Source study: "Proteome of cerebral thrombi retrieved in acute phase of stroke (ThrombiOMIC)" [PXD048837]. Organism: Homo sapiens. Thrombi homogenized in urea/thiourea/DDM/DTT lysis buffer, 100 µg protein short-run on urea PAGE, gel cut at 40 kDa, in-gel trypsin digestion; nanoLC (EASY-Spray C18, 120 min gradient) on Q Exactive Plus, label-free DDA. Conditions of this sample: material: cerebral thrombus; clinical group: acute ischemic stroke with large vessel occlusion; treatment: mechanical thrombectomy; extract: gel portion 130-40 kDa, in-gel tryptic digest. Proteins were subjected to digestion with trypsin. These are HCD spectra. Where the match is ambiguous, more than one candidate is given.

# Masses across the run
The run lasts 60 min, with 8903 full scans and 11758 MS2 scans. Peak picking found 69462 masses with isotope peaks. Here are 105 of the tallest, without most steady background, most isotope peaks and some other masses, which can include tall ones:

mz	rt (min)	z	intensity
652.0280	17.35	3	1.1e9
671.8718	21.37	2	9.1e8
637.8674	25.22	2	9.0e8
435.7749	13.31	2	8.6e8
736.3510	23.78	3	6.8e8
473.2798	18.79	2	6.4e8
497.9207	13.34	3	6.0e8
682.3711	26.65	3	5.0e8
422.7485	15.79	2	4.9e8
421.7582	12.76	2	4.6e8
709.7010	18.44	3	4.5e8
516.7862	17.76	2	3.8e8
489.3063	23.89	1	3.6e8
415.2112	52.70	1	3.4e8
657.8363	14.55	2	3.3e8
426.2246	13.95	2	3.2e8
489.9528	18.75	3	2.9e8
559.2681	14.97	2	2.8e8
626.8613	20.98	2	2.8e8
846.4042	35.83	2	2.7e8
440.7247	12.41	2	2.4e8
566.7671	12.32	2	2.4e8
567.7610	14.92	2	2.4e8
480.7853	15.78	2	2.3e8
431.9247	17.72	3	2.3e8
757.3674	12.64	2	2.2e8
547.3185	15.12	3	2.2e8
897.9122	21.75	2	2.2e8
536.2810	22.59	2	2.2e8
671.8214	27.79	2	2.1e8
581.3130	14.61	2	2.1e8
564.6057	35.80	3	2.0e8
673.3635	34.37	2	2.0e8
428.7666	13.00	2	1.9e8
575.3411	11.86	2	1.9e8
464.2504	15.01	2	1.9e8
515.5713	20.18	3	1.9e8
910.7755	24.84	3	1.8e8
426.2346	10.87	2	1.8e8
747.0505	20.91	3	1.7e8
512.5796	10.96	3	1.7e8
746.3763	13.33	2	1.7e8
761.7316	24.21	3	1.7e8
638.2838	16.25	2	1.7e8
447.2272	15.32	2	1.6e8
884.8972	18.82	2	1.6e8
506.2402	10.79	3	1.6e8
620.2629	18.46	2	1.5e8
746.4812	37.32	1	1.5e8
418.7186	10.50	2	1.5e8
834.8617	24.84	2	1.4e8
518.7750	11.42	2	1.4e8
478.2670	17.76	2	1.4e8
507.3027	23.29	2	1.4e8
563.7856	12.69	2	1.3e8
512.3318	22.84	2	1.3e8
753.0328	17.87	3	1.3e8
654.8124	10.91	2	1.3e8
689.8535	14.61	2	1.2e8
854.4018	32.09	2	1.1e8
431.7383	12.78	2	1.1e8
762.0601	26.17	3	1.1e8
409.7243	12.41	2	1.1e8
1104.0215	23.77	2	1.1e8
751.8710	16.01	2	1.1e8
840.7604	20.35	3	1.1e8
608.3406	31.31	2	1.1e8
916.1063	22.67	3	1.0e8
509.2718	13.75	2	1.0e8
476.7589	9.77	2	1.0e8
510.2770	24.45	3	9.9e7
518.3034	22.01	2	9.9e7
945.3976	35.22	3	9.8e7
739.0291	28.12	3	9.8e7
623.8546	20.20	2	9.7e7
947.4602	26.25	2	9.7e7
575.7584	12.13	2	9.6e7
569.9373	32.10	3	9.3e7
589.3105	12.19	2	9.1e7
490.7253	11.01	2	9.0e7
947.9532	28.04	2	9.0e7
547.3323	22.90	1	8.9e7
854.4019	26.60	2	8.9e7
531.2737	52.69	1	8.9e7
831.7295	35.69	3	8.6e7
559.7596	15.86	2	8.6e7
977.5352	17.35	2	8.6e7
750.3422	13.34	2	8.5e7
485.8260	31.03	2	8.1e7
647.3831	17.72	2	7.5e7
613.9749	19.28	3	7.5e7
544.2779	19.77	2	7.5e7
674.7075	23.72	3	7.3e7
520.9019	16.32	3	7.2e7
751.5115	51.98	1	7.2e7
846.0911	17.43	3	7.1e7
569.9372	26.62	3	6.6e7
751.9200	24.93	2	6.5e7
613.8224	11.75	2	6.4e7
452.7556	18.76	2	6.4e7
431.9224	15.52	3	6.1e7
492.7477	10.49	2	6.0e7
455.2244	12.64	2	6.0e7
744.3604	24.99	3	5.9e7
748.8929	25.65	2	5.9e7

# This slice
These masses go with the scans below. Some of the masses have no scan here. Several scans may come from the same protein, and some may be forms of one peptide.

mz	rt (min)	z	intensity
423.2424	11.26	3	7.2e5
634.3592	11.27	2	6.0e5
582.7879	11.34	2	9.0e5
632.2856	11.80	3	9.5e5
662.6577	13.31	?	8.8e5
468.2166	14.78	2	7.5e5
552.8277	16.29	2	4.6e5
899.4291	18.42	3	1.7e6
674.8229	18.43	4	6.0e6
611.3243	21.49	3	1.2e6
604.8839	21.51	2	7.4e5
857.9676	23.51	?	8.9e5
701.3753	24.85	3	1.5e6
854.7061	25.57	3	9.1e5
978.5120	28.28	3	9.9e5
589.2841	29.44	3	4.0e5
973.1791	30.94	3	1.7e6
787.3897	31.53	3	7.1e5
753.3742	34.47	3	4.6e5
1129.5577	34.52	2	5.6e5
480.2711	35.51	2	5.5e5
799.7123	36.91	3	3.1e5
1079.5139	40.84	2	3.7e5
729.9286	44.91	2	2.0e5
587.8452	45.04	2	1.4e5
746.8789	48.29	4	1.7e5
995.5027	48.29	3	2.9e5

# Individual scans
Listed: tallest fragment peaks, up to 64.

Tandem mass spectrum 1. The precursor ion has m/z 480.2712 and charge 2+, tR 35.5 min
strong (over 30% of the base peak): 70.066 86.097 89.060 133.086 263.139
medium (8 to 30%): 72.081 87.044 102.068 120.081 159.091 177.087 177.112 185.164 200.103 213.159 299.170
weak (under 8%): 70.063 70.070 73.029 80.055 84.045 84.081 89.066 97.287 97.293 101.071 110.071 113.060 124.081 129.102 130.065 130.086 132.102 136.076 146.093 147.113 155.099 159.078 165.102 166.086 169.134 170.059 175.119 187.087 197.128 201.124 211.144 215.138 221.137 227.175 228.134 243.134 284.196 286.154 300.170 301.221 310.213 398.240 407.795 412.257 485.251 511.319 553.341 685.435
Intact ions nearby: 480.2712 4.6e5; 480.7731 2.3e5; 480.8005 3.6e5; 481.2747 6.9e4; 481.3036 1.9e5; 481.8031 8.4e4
Annotation: 86.097 [imm(L/I)]; 70.066 [imm(P)]; 263.139 [y2]; 185.164 [a2]; 72.081 [imm(V)]; 120.081 [imm(F)]; 299.170 [internal VAQ]; 159.091 [imm(W)]; 200.103 [internal AQ]; 213.159 [b2]; 412.257 [b4]; 398.240 [internal VAQV]; 101.071 [imm(Q)]; 84.045 [imm(Q-NH3)]; 286.154 [internal VW]; 485.251 [internal AQVW]; 228.134 [internal QV]; 166.086 [y1]; 511.319 [b5]; 284.196 [b3]
Proposed sequence: IVAQVWPF
Assignment confidence: favoured
Lower-ranked matches: none found
Protein: Extended synaptotagmin-1 (ESYT1, Q9BSJ8), if the peptide is right

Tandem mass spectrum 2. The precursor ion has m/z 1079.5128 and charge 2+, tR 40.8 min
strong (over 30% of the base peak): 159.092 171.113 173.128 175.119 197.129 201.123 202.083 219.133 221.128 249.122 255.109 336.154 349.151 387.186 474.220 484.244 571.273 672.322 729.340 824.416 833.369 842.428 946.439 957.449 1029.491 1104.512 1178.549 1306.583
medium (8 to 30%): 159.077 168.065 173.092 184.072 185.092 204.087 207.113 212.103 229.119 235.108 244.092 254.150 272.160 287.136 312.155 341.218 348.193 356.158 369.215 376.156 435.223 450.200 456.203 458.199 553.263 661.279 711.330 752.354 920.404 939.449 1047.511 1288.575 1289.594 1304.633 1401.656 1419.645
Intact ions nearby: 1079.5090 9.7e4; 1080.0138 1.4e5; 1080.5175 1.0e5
Annotation: 219.133 [y2]; 842.428 [b9]; 1306.583 [b13]; 201.123 [y2-H2O]; 249.122 [internal FT]; 387.186 [b4]; 474.220 [b5]; 221.128 [internal FT-CO]; 571.273 [b6]; 824.416 [b9-H2O]; 1104.512 [b11]; 171.113 [internal GL]; 336.154 [internal SFT]; 202.083 [internal NS]; 349.151 [internal NSF]; 957.449 [b10]; 672.322 [b7]; 729.340 [b8]; 235.108 [internal FS]; 173.092 [internal TA]; 711.330 [b8-H2O]; 287.136 [internal TAN]; 1401.656 [b14-H2O]; 272.160 [b3]; 207.113 [internal FS-CO]; 254.150 [b3-H2O]; 939.449 [b10-H2O]; 229.119 [internal LD]; 184.072 [internal NS-H2O]; 1419.645 [b14]; 348.193 [y3-H2O]; 450.200 [internal NSFT]; 435.223 [y4-H2O]; 553.263 [b6-H2O]; 369.215 [internal PTGI]; 159.077 [b2]; 185.092 [internal SP]; 456.203 [b5-H2O]; 1288.575 [b13-H2O]
Proposed sequence: TGLDSPTGIDFSDITANSFTV
Assignment confidence: secure
Lower-ranked matches: none found
Protein: Fibronectin (FN1, P02751)

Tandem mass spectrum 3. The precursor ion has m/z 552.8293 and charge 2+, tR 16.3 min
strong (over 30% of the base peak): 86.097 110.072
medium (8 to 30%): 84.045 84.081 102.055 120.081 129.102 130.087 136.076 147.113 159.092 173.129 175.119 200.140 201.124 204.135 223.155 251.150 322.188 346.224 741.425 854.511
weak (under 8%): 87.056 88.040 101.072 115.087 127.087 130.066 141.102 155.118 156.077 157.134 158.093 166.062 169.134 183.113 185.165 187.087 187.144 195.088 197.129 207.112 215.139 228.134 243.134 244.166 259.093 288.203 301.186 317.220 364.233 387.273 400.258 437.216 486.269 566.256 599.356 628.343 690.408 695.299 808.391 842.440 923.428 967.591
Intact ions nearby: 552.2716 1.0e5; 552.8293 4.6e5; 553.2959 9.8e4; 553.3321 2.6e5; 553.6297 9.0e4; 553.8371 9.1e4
Annotation: 86.097 [imm(L/I)]; 110.072 [imm(H)]; 251.150 [b2]; 741.425 [y7]; 175.119 [y1]; 223.155 [a2]; 346.224 [b3-H2O]; 854.511 [y8]; 88.040 [imm(D)]; 387.273 [y3]; 967.591 [y9]; 364.233 [b3]; 288.203 [y2]; 158.093 [y1-NH3]
Proposed sequence: HLLPAADVLR
Assignment confidence: secure
Lower-ranked matches: none found
Protein: Sarcoplasmic/endoplasmic reticulum calcium ATPase 3 (ATP2A3, Q93084)

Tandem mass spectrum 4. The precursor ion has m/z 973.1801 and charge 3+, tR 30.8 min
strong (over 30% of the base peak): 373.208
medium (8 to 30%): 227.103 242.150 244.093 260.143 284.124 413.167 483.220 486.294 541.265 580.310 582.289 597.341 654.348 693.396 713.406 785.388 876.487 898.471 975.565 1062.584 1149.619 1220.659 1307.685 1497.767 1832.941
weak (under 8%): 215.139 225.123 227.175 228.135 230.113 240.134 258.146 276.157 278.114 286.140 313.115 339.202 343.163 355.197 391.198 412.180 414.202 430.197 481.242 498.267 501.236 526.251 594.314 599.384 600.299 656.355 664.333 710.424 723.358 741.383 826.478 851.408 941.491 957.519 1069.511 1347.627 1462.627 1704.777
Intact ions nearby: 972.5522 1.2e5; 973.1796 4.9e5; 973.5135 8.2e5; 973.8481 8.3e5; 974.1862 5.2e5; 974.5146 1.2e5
Annotation: 373.208 [y3]; 486.294 [y4]; 876.487 [y7]; 1149.619 [y10]; 1307.685 [y12]; 227.103 [internal PE]; 1062.584 [y9]; 244.093 [internal DQ]; 1832.941 [y17]; 1220.659 [y11]; 413.167 [internal PDAE]; 654.348 [y12++]; 284.124 [internal PDA]; 582.289 [b6-H2O]; 260.143 [internal MK]; 975.565 [y8]; 1497.767 [b14]; 483.220 [b5-H2O]; 276.157 [y2]; 286.140 [b3]; 501.236 [b5]; 526.251 [internal PDAEL]; 278.114 [internal YN]; 258.146 [a3]; 391.198 [internal YNL]; 600.299 [b6]; 826.478 [b8]; 414.202 [b4]; 957.519 [b9]; 599.384 [y5]; 227.175 [internal LL]; 355.197 [y3-H2O]; 228.135 [internal NL]; 343.163 [internal VDQ]; 430.197 [internal VDQS]
Proposed sequence: AVDQSVLLMKPDAELSASSVYNLLPEK
Assignment confidence: secure
Lower-ranked matches: none found
Protein: Alpha-2-macroglobulin (A2M, P01023)

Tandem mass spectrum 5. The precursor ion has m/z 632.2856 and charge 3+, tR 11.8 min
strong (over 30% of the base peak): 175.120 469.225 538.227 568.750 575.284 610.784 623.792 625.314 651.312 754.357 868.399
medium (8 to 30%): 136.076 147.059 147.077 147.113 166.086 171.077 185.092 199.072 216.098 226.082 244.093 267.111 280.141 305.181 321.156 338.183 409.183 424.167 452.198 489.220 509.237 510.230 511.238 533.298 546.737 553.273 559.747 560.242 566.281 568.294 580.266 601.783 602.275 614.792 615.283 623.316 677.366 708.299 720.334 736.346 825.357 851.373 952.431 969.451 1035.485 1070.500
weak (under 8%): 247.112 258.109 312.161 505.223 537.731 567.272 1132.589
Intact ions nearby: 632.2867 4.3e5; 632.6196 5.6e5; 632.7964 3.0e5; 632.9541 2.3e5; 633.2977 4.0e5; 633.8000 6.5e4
Annotation: 625.314 [y5]; 651.312 [b6]; 538.227 [b5]; 868.399 [y7]; 469.225 [y3]; 754.357 [y6]; 175.120 [y1]; 568.294 [y4]; 969.451 [y8]; 338.183 [y2]; 280.141 [b3]; 952.431 [y8-NH3]; 136.076 [imm(Y)]; 825.357 [b7]; 851.373 [y7-NH3]; 409.183 [b4]; 244.093 [internal NE]; 216.098 [internal TN]; 509.237 [internal HEEI]; 267.111 [internal HE]; 452.198 [y3-NH3]; 321.156 [y2-NH3]; 1070.500 [y9]; 736.346 [y6-H2O]; 623.316 [a6]; 226.082 [internal NE-H2O]; 510.230 [a5]; 505.223 [b9-H2O++]
Proposed sequence: AAHEEIC(pam)TTNEGVMYR
Assignment confidence: secure
Lower-ranked matches: none found
Protein: Fibronectin (FN1, P02751)

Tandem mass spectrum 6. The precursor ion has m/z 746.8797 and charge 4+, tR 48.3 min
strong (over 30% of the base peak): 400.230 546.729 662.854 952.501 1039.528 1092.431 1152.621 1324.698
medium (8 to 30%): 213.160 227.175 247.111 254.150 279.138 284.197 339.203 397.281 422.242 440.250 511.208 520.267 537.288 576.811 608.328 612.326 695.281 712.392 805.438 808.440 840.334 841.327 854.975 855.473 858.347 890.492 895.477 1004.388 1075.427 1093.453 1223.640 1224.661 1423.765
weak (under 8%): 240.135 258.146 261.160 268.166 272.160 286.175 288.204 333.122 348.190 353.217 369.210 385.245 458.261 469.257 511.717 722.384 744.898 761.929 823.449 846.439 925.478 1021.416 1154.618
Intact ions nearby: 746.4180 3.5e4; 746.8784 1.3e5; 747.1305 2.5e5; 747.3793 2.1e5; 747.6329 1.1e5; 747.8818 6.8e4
Annotation: 1039.528 [y10]; 400.230 [y3]; 952.501 [y9]; 1152.621 [y11]; 1324.698 [y13]; 1092.431 [b9]; 662.854 [y13++]; 537.288 [y4]; 712.392 [y14++]; 284.197 [internal LAV]; 858.347 [b7]; 805.438 [y16++]; 1223.640 [y12]; 608.328 [y5]; 254.150 [internal VTA-H2O]; 895.477 [y8]; 576.811 [y11++]; 1075.427 [b9-NH3]; 841.327 [b7-NH3]; 890.492 [y18++]; 520.267 [y10++]; 695.281 [b6]; 612.326 [y12++]; 840.334 [b7-H2O]; 1004.388 [b8-NH3]; 808.440 [y7]; 854.975 [y17++]; 1423.765 [y14]; 333.122 [b3]; 385.245 [internal VSVV]; 286.175 [internal VSV]; 761.929 [y15++]; 268.166 [internal VSV-H2O]; 1021.416 [b8]; 272.160 [internal VTA]; 240.135 [internal AVS-H2O]; 348.190 [internal YAL]; 258.146 [internal AVS]
Proposed sequence: NAM(ox)FNTYYALAVSVVTAISGSSLAHPQR
Assignment confidence: secure
Lower-ranked matches: none found
Protein: Blood group Rh(CE) polypeptide (RHCE, P18577)

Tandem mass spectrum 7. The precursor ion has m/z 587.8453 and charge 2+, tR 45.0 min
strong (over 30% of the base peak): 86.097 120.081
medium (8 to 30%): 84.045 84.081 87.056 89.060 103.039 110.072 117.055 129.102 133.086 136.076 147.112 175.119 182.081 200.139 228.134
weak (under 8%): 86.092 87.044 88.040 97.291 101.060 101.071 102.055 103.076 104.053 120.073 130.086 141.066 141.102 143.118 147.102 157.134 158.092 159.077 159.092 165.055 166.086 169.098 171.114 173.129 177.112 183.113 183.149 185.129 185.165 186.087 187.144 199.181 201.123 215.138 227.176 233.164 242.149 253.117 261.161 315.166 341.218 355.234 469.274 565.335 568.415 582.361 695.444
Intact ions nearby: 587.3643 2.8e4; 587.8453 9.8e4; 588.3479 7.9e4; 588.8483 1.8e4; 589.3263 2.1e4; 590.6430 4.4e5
Annotation: 86.097 [imm(L/I)]; 136.076 [imm(Y)]; 200.139 [a2]; 228.134 [b2]; 182.081 [y1]; 84.045 [imm(Q-NH3)]; 87.056 [a1]; 101.071 [imm(Q)]; 355.234 [internal IIQ]; 582.361 [b5]; 341.218 [b3]; 469.274 [b4]; 253.117 [y2]; 565.335 [b5-NH3]; 695.444 [b6]
Proposed sequence: NIIQLIINAY
Assignment confidence: probable
Lower-ranked matches: none found
Protein: Integrin beta-5 (ITGB5, P18084)

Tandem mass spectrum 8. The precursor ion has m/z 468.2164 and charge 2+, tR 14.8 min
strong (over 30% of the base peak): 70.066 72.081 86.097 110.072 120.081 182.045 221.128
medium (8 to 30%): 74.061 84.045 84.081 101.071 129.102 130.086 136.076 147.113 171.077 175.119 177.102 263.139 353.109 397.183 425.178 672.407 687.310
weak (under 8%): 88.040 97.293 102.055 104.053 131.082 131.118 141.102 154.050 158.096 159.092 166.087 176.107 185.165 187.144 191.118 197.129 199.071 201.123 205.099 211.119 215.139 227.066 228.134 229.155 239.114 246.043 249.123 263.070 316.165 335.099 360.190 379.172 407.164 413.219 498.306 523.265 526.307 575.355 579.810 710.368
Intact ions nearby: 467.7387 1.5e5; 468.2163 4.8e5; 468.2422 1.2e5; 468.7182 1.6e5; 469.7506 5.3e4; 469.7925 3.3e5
Annotation: nothing assigned
Proposed sequence: not identified

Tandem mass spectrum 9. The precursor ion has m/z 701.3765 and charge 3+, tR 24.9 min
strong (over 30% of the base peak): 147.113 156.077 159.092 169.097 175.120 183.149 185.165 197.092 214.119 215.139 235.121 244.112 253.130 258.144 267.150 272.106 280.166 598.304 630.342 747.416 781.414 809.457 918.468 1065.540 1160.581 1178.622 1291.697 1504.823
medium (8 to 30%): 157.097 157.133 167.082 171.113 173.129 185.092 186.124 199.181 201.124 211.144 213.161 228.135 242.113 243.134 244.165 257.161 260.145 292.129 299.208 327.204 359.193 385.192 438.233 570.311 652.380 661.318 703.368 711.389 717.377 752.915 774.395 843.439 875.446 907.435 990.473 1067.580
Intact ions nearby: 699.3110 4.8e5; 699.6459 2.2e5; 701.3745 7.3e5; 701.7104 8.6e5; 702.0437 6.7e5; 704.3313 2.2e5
Annotation: 214.119 [b2]; 147.113 [y1]; 918.468 [y7]; 809.457 [y14++]; 1065.540 [y8]; 197.092 [b2-NH3]; 781.414 [y6]; 1178.622 [y9]; 258.144 [y2-NH3]; 1504.823 [y13]; 598.304 [b5]; 630.342 [y16+++]; 1291.697 [y10]; 752.915 [y13++]; 327.204 [internal IGGV]; 717.377 [b13-NH3++]; 385.192 [internal PC(pam)I]; 438.233 [y3]; 257.161 [y2-H2O]; 186.124 [a2]; 228.135 [internal IGG]; 570.311 [a5]
Proposed sequence: VNPC(pam)IGGVILFHETLYQK
Assignment confidence: secure
Lower-ranked matches: none found
Protein: Fructose-bisphosphate aldolase A (ALDOA, P04075)

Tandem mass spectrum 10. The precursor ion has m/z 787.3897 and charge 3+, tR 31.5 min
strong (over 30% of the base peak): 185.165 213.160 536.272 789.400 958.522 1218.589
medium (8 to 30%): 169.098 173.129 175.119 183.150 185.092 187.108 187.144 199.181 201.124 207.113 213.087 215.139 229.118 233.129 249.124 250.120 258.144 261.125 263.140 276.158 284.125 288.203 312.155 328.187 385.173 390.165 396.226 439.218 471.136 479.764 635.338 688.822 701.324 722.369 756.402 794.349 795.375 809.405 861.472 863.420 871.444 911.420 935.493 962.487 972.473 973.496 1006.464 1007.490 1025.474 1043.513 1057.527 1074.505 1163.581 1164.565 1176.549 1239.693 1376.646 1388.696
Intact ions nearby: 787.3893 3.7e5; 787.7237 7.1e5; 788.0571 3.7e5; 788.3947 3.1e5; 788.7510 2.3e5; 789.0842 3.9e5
Annotation: 536.272 [y4]; 185.165 [a2]; 213.160 [b2]; 1218.589 [b11]; 972.473 [y8]; 809.405 [y7]; 169.098 [internal SV-H2O]; 213.087 [internal DP]; 201.124 [internal DL-CO]; 390.165 [internal PYE]; 276.158 [y2]; 258.144 [y2-H2O]; 187.144 [internal LT-CO]; 233.129 [internal PY-CO]; 1376.646 [y12]; 185.092 [internal DP-CO]; 229.118 [internal DL]; 215.139 [internal LT]; 1074.505 [y19++]; 261.125 [internal PY]; 1043.513 [y9]; 794.349 [y14-NH3++]; 187.108 [internal SV]; 756.402 [b7]; 1025.474 [y9-H2O]; 722.369 [y6]; 688.822 [y12++]; 328.187 [internal VDL]; 1388.696 [b13]; 635.338 [y5]; 439.218 [y3]
Proposed sequence: LVVDLTDIDPDVAYSSVPYEK + a sodium ion in place of a proton (+21.982 Da) (site open)
Assignment confidence: probable
Lower-ranked matches: none found
Protein: Leukotriene A-4 hydrolase (LTA4H, P09960)

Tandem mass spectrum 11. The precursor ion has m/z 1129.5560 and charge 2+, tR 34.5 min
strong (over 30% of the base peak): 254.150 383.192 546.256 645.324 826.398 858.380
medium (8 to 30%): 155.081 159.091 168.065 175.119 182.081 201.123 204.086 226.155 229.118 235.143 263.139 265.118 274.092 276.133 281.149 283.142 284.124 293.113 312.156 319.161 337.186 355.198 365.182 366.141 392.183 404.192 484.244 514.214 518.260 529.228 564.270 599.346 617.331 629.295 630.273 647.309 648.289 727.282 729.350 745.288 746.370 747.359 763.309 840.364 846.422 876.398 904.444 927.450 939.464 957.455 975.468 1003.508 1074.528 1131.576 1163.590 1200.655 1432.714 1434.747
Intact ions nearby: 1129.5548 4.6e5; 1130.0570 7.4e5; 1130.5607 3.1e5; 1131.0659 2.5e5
Annotation: 383.192 [internal PGVE]; 826.398 [y7]; 546.256 [internal PGVEY]; 645.324 [internal PGVEYV]; 254.150 [internal PGV]; 858.380 [b9-H2O]; 975.468 [b10]; 263.139 [y2-H2O]; 927.450 [y8]; 957.455 [b10-H2O]; 201.123 [a2]; 229.118 [b2]; 355.198 [internal TPGV]; 281.149 [y2]; 876.398 [b9]; 312.156 [b3-H2O]; 1074.528 [b11]; 392.183 [internal VEY]; 763.309 [b8]; 729.350 [y6]; 182.081 [y1]; 1432.714 [b15]; 514.214 [b5-H2O]
Proposed sequence: EVTSDSGSIVVSGLTPGVEYVY
Assignment confidence: probable
Lower-ranked matches: none found
Protein: Fibronectin (FN1, P02751)

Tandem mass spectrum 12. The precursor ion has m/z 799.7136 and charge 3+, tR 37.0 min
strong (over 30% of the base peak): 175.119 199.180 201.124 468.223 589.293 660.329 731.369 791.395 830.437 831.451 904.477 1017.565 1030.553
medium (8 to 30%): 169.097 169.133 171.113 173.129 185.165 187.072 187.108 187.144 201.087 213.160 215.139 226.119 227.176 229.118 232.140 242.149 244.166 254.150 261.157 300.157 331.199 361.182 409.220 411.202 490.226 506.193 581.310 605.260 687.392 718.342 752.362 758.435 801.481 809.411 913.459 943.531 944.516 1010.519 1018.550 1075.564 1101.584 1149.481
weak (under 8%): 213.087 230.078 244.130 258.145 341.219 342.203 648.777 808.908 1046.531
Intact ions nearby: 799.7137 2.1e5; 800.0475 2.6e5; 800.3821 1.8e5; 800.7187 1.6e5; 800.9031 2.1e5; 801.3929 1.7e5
Annotation: 731.369 [y7]; 830.437 [y8]; 660.329 [y6]; 1030.553 [y10]; 175.119 [y1]; 589.293 [y5]; 718.342 [b7]; 1149.481 [b11]; 490.226 [y4]; 605.260 [b6]; 300.157 [internal AVE]; 1101.584 [y11]; 232.140 [y2]; 361.182 [y3]; 242.149 [internal VAA]; 943.531 [y9]; 506.193 [b5]; 341.219 [internal VAAV]
Proposed sequence: SAAEM(ox)VLSDDNFASIVAAVEEGR
Assignment confidence: secure
Lower-ranked matches: none found
Protein: Sarcoplasmic/endoplasmic reticulum calcium ATPase 3 (ATP2A3, Q93084)

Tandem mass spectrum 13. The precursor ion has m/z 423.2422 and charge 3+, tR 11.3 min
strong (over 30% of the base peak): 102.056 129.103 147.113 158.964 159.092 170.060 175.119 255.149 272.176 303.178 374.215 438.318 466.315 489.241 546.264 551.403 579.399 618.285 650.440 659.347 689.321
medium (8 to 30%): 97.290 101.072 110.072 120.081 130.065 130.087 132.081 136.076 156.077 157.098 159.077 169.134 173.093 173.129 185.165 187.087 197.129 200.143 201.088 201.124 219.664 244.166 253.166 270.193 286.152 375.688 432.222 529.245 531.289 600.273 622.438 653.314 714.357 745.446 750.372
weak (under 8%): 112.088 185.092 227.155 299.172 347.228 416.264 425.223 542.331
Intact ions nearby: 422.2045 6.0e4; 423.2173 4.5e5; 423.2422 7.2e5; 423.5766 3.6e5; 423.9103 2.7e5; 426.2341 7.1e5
Annotation: 466.315 [b4]; 489.241 [y4]; 175.119 [y1]; 579.399 [b5]; 374.215 [y3]; 618.285 [y5]; 102.056 [imm(E)]; 303.178 [y2]; 689.321 [y6]; 551.403 [a5]; 438.318 [a4]; 650.440 [b6]; 253.166 [b2-NH3]; 286.152 [y2-NH3]; 270.193 [b2]; 600.273 [y5-H2O]; 101.072 [imm(Q)]; 622.438 [a6]; 112.088 [imm(R-NH3)]
Proposed sequence: LRPVLAEDAQR
Assignment confidence: secure
Lower-ranked matches: none found
Protein: Integrin alpha-M (ITGAM, P11215)

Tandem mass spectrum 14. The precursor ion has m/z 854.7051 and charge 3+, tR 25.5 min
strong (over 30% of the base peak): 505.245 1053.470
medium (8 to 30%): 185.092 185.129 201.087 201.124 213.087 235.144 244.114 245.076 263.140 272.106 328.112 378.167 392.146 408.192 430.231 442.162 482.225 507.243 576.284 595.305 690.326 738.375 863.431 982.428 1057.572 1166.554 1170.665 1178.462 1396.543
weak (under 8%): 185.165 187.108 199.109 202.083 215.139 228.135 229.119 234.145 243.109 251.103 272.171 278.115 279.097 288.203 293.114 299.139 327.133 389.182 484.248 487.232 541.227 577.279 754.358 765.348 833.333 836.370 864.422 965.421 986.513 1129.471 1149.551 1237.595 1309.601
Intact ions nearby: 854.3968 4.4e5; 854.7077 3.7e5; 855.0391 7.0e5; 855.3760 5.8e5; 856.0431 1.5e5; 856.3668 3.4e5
Annotation: 505.245 [y4]; 1053.470 [y9]; 982.428 [y8]; 576.284 [y5]; 690.326 [y6]; 235.144 [a2]; 378.167 [b3]; 1178.462 [b9]; 272.106 [internal PC(pam)]; 263.140 [b2]; 408.192 [y3]; 1166.554 [y10]; 245.076 [internal DE]; 201.087 [internal AE]; 185.129 [internal AI]; 244.114 [internal PC(pam)-CO]; 392.146 [internal DEF]; 442.162 [internal YDY]; 279.097 [internal YD]; 541.227 [b4]; 293.114 [internal YE]; 327.133 [internal YY]; 278.115 [internal YN]; 836.370 [y7-NH3]; 299.139 [internal YY-CO]; 833.333 [b6]; 487.232 [y4-H2O]; 234.145 [y2]; 251.103 [internal YD-CO]; 1237.595 [y11]
Proposed sequence: VYDYYETDEFAIAEYNAPC(pam)SK
Assignment confidence: secure
Lower-ranked matches: none found
Protein: Alpha-2-macroglobulin (A2M, P01023)

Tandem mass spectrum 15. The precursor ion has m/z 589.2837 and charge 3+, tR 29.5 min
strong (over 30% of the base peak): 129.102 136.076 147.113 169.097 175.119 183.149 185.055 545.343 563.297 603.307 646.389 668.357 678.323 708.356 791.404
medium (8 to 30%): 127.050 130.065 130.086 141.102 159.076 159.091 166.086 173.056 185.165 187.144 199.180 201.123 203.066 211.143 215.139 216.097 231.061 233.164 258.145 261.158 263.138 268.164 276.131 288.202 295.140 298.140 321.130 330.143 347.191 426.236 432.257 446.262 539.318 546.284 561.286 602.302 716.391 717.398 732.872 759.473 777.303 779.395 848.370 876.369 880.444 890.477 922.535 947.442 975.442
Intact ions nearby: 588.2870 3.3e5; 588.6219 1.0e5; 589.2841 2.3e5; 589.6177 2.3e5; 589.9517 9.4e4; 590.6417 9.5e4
Annotation: 175.119 [y1]; 678.323 [y6]; 563.297 [y5]; 791.404 [y7]; 876.369 [b9]; 173.056 [b2]; 777.303 [b8]; 848.370 [a9]; 432.257 [y4]; 890.477 [y8]; 258.145 [internal SGL]; 732.872 [y14++]; 268.164 [internal VPA]; 947.442 [a10]; 975.442 [b10]; 288.202 [y2]
Proposed sequence: GDEEGVPAVVIDMSGLR plus a sodium ion in place of a proton (+21.982 Da), site not determined
Assignment confidence: probable
Lower-ranked matches: none found
Protein: Plastin-2 (LCP1, P13796)

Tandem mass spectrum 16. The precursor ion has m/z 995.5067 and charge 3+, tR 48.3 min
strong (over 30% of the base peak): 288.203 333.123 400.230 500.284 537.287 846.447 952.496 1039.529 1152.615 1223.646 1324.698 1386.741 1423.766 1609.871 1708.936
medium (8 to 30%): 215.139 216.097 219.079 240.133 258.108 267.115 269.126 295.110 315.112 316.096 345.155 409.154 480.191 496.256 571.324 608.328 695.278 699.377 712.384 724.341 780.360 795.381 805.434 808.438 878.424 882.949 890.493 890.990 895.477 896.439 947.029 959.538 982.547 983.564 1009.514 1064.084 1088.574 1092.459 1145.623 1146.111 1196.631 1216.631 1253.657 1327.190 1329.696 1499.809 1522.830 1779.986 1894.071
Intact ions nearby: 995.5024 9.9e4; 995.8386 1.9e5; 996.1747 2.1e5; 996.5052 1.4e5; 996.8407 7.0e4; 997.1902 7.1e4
Same neutral mass as scan 6, at another charge and at about the same time. Shared peaks include that scan's y10, y11, y12, y13, y14, y14++, y16++ and y18++.
Annotation: 1039.529 [y10]; 1324.698 [y13]; 400.230 [y3]; 1609.871 [y16]; 333.123 [b3]; 1152.615 [y11]; 1423.766 [y14]; 952.496 [y9]; 1223.646 [y12]; 846.447 [y17-NH3++]; 537.287 [y4]; 1708.936 [y17]; 1522.830 [y15]; 1779.986 [y18]; 269.126 [b3-CH4SO]; 982.547 [y20++]; 216.097 [internal NT]; 608.328 [y5]; 1064.084 [y21++]; 895.477 [y8]; 890.990 [y18++ isotope]; 409.154 [internal M(ox)FN]; 947.029 [y19++]; 295.110 [internal M(ox)F]; 808.438 [y7]; 267.115 [internal M(ox)F-CO]; 890.493 [y18++]; 1092.459 [b9]; 805.434 [y16++]; 316.096 [b3-NH3]; 695.278 [b6]; 315.112 [b3-H2O]; 1145.623 [y22++]; 712.384 [y14++]; 219.079 [internal AM(ox)]; 480.191 [b4]
Proposed sequence: NAM(ox)FNTYYALAVSVVTAISGSSLAHPQR
Assignment confidence: secure
Lower-ranked matches: none found
Protein: Blood group Rh(CE) polypeptide (RHCE, P18577)

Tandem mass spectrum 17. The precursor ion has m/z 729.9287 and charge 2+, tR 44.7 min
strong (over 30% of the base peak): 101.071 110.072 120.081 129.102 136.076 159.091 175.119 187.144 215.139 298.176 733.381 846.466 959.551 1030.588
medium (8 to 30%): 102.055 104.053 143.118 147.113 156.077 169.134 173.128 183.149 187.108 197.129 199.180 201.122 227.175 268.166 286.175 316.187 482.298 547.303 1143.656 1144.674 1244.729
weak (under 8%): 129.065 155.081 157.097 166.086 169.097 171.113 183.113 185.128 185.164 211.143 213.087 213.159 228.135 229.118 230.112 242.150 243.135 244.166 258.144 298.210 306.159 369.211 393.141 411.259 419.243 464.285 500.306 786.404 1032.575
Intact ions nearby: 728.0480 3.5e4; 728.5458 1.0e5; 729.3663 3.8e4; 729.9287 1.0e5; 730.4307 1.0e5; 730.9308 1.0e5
Annotation: 187.144 [a2]; 215.139 [b2]; 733.381 [y5]; 959.551 [y7]; 846.466 [y6]; 1030.588 [y8]; 175.119 [y1]; 101.071 [imm(Q)]; 298.176 [b3-H2O]; 159.091 [imm(W)]; 1244.729 [y10]; 286.175 [internal TLA]; 482.298 [b5-H2O]; 316.187 [b3]; 547.303 [y4]; 227.175 [internal LI]; 104.053 [imm(M)]; 197.129 [b2-H2O]; 199.180 [internal LI-CO]; 268.166 [internal TLA-H2O]; 419.243 [y3]; 411.259 [b4-H2O]; 500.306 [b5]; 185.128 [internal LA]; 242.150 [internal QL]; 298.210 [internal LAL]; 306.159 [y2]
Proposed sequence: TLTLALIWQLMR
Assignment confidence: secure
Lower-ranked matches: none found
Protein: Plastin-2 (LCP1, P13796)

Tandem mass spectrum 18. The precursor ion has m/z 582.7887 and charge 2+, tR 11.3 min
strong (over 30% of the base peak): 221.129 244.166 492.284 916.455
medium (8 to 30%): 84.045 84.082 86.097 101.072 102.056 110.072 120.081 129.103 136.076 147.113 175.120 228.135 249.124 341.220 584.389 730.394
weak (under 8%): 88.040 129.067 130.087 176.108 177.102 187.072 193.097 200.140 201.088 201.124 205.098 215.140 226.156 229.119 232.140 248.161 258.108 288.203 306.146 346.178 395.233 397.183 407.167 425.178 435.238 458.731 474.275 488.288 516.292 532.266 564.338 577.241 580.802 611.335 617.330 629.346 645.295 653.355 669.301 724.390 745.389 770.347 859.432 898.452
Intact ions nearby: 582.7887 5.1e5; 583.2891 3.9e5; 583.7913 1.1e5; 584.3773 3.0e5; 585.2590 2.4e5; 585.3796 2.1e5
Annotation: 221.129 [a2]; 492.284 [y4]; 916.455 [y8]; 120.081 [imm(F)]; 129.103 [y1-H2O]; 110.072 [imm(H)]; 84.082 [imm(K-NH3)]; 249.124 [b2]; 147.113 [y1]; 84.045 [imm(E-H2O)]; 730.394 [y6]; 102.056 [imm(E)]; 425.178 [internal GETH]; 130.087 [y1-NH3]; 248.161 [y2]; 458.731 [y8++]; 177.102 [internal FG-CO]; 532.266 [y9++]; 898.452 [y8-H2O]; 611.335 [y5-H2O]; 205.098 [internal FG]; 346.178 [internal PFT]; 395.233 [y3]; 306.146 [b3]; 629.346 [y5]; 187.072 [internal GE]; 859.432 [y7]; 474.275 [y4-H2O]; 770.347 [b7]
Proposed sequence: TFGETHPFTK
Assignment confidence: secure
Lower-ranked matches: none found
Protein: Leukotriene A-4 hydrolase (LTA4H, P09960)

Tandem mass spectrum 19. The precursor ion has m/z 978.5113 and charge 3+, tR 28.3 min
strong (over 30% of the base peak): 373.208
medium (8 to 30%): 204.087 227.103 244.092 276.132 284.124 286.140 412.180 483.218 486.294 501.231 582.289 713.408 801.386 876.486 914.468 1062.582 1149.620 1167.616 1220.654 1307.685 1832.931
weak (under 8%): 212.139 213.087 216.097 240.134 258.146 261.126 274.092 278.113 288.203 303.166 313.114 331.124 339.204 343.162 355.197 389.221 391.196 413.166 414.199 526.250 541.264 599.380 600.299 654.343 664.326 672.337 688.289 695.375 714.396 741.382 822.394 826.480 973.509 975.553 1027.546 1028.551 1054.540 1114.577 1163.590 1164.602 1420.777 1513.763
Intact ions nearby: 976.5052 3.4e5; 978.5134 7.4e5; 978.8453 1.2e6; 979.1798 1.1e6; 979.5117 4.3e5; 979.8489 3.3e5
Compared with scan 4, this peptide measures about 15.99 Da heavier. Recurring here: scan 4's y7, y8, y9, y10, y11, y12, y12++ and y17. Shifted by that mass: that scan's b9 to 973.509, b14 to 1513.763.
Annotation: 373.208 [y3]; 1307.685 [y12]; 1149.620 [y10]; 486.294 [y4]; 876.486 [y7]; 244.092 [internal DQ]; 1062.582 [y9]; 227.103 [internal PE]; 1220.654 [y11]; 1832.931 [y17]; 501.231 [b5]; 483.218 [b5-H2O]; 286.140 [b3]; 582.289 [b6-H2O]; 284.124 [internal PDA]; 1167.616 [y21++]; 1420.777 [y13]; 391.196 [internal YNL]; 975.553 [y8]; 414.199 [b4]; 413.166 [internal PDAE]; 258.146 [a3]; 313.114 [internal DQS-H2O]; 355.197 [y3-H2O]; 654.343 [y12++]; 331.124 [internal DQS]; 1054.540 [y19++]; 973.509 [b9]; 600.299 [b6]; 261.126 [internal LM(ox)]; 216.097 [internal QS]; 526.250 [internal PDAEL]; 599.380 [y5]; 213.087 [internal PD]; 1513.763 [b14]; 278.113 [internal YN]; 343.162 [internal VDQ]; 389.221 [internal LM(ox)K]; 695.375 [b7-H2O]; 826.480 [b8]
Proposed sequence: AVDQSVLLM(ox)KPDAELSASSVYNLLPEK
Assignment confidence: secure
Lower-ranked matches: none found
Protein: Alpha-2-macroglobulin (A2M, P01023)

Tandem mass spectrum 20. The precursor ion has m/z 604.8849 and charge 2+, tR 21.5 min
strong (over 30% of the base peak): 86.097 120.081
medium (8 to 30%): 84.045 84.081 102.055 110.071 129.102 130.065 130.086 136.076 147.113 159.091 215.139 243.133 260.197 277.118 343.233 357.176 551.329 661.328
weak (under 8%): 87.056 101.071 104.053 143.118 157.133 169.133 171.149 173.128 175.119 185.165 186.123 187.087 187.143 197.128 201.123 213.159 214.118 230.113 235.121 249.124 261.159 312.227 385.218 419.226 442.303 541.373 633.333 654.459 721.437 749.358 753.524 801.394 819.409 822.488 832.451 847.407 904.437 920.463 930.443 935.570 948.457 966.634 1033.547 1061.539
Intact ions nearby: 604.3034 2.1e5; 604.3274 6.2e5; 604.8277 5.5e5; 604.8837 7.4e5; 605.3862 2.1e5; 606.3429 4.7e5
Annotation: 86.097 [imm(L/I)]; 147.113 [y1]; 129.102 [y1-H2O]; 84.081 [imm(K-NH3)]; 343.233 [y3]; 130.086 [y1-NH3]; 215.139 [a2]; 243.133 [b2]; 357.176 [b3]; 102.055 [imm(E)]; 84.045 [imm(E-H2O)]; 753.524 [y7]; 87.056 [imm(N)]; 442.303 [y4]; 654.459 [y6]; 312.227 [internal VVL]; 966.634 [y9]; 541.373 [y5]
Proposed sequence: IENVVLVVPVK
Assignment confidence: secure
Lower-ranked matches: none found
Protein: Xaa-Pro aminopeptidase 1 (XPNPEP1, Q9NQW7)
Likely also present: RLDFEWTLK (2+, m/z 604.33): 260.197 [y2]; 385.218 [b3]; 661.328 [b5]; 847.407 [b6]; 948.457 [b7]; 1061.539 [b8]

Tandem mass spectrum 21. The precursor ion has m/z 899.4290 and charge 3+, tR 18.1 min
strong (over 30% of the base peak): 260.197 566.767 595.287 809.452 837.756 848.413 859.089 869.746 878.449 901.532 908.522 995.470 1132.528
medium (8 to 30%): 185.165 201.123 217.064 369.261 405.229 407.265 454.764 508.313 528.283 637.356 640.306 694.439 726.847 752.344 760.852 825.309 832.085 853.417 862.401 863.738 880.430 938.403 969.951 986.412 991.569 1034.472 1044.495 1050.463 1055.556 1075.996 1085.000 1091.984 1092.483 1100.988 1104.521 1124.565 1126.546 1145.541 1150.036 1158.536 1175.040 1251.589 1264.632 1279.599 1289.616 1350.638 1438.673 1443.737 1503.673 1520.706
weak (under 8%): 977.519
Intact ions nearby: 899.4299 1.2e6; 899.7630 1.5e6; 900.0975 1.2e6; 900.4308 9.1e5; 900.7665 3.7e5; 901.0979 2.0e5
Annotation: 878.449 [y8]; 201.123 [b2]; 1289.616 [y24-NH3++]; 1264.632 [y12]; 1438.673 [y13]; 1145.541 [b11]; 977.519 [y9]
Proposed sequence: TVSAEALESQELC(pam)GTEVPSVPEHGR
Assignment confidence: probable
Lower-ranked matches: none found
Protein: Alpha-2-macroglobulin (A2M, P01023)

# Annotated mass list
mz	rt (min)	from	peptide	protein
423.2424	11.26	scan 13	LRPVLAEDAQR	ITGAM
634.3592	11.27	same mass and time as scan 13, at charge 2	LRPVLAEDAQR	ITGAM
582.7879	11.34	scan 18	TFGETHPFTK	LTA4H
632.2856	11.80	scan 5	AAHEEIC(pam)TTNEGVMYR	FN1
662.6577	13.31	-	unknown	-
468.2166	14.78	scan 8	unknown	-
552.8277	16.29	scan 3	HLLPAADVLR	ATP2A3
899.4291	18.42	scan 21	TVSAEALESQELC(pam)GTEVPSVPEHGR	A2M
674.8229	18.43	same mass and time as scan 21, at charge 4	TVSAEALESQELC(pam)GTEVPSVPEHGR	A2M
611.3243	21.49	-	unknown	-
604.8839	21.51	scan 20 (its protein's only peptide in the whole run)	IENVVLVVPVK	XPNPEP1 (rests on one peptide)
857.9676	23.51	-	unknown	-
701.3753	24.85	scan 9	VNPC(pam)IGGVILFHETLYQK	ALDOA
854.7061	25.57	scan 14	VYDYYETDEFAIAEYNAPC(pam)SK	A2M
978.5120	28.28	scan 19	AVDQSVLLM(ox)KPDAELSASSVYNLLPEK	A2M
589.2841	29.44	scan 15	GDEEGVPAVVIDMSGLR and a sodium ion in place of a proton (+21.982 Da), position not fixed by the fragments	LCP1
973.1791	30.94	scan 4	AVDQSVLLMKPDAELSASSVYNLLPEK	A2M
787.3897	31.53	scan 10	LVVDLTDIDPDVAYSSVPYEK plus a sodium ion in place of a proton (+21.982 Da), site not determined	LTA4H
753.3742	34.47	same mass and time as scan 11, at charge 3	EVTSDSGSIVVSGLTPGVEYVY	FN1
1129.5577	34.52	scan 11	EVTSDSGSIVVSGLTPGVEYVY	FN1
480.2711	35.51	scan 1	IVAQVWPF (uncertain)	ESYT1, if the peptide is right
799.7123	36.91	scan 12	SAAEM(ox)VLSDDNFASIVAAVEEGR	ATP2A3
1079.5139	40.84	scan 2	TGLDSPTGIDFSDITANSFTV	FN1
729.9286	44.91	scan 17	TLTLALIWQLMR	LCP1
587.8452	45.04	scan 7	NIIQLIINAY	ITGB5
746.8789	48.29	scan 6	NAM(ox)FNTYYALAVSVVTAISGSSLAHPQR	RHCE
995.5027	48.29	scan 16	NAM(ox)FNTYYALAVSVVTAISGSSLAHPQR	RHCE

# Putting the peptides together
- Scans 2, 5 and 11: 3 peptides of Fibronectin (FN1, P02751). These scans cover residues 464-479, 1130-1151 and 1447-1467 of its 2477 residues.
- Scans 3 and 12: 2 peptides of Sarcoplasmic/endoplasmic reticulum calcium ATPase 3 (ATP2A3, Q93084). These scans cover residues 5-14 and 729-751 of its 999 residues.
- Scans 4, 14, 19 and 21: 3 peptides of Alpha-2-macroglobulin (A2M, P01023). These scans cover residues 599-625, 871-895 and 1449-1469 of its 1474 residues.
- Scans 10 and 18: 2 peptides of Leukotriene A-4 hydrolase (LTA4H, P09960). These scans cover residues 356-386 of its 611 residues.
- Scans 15 and 17: 2 peptides of Plastin-2 (LCP1, P13796). These scans cover residues 310-326 and 489-500 of its 627 residues.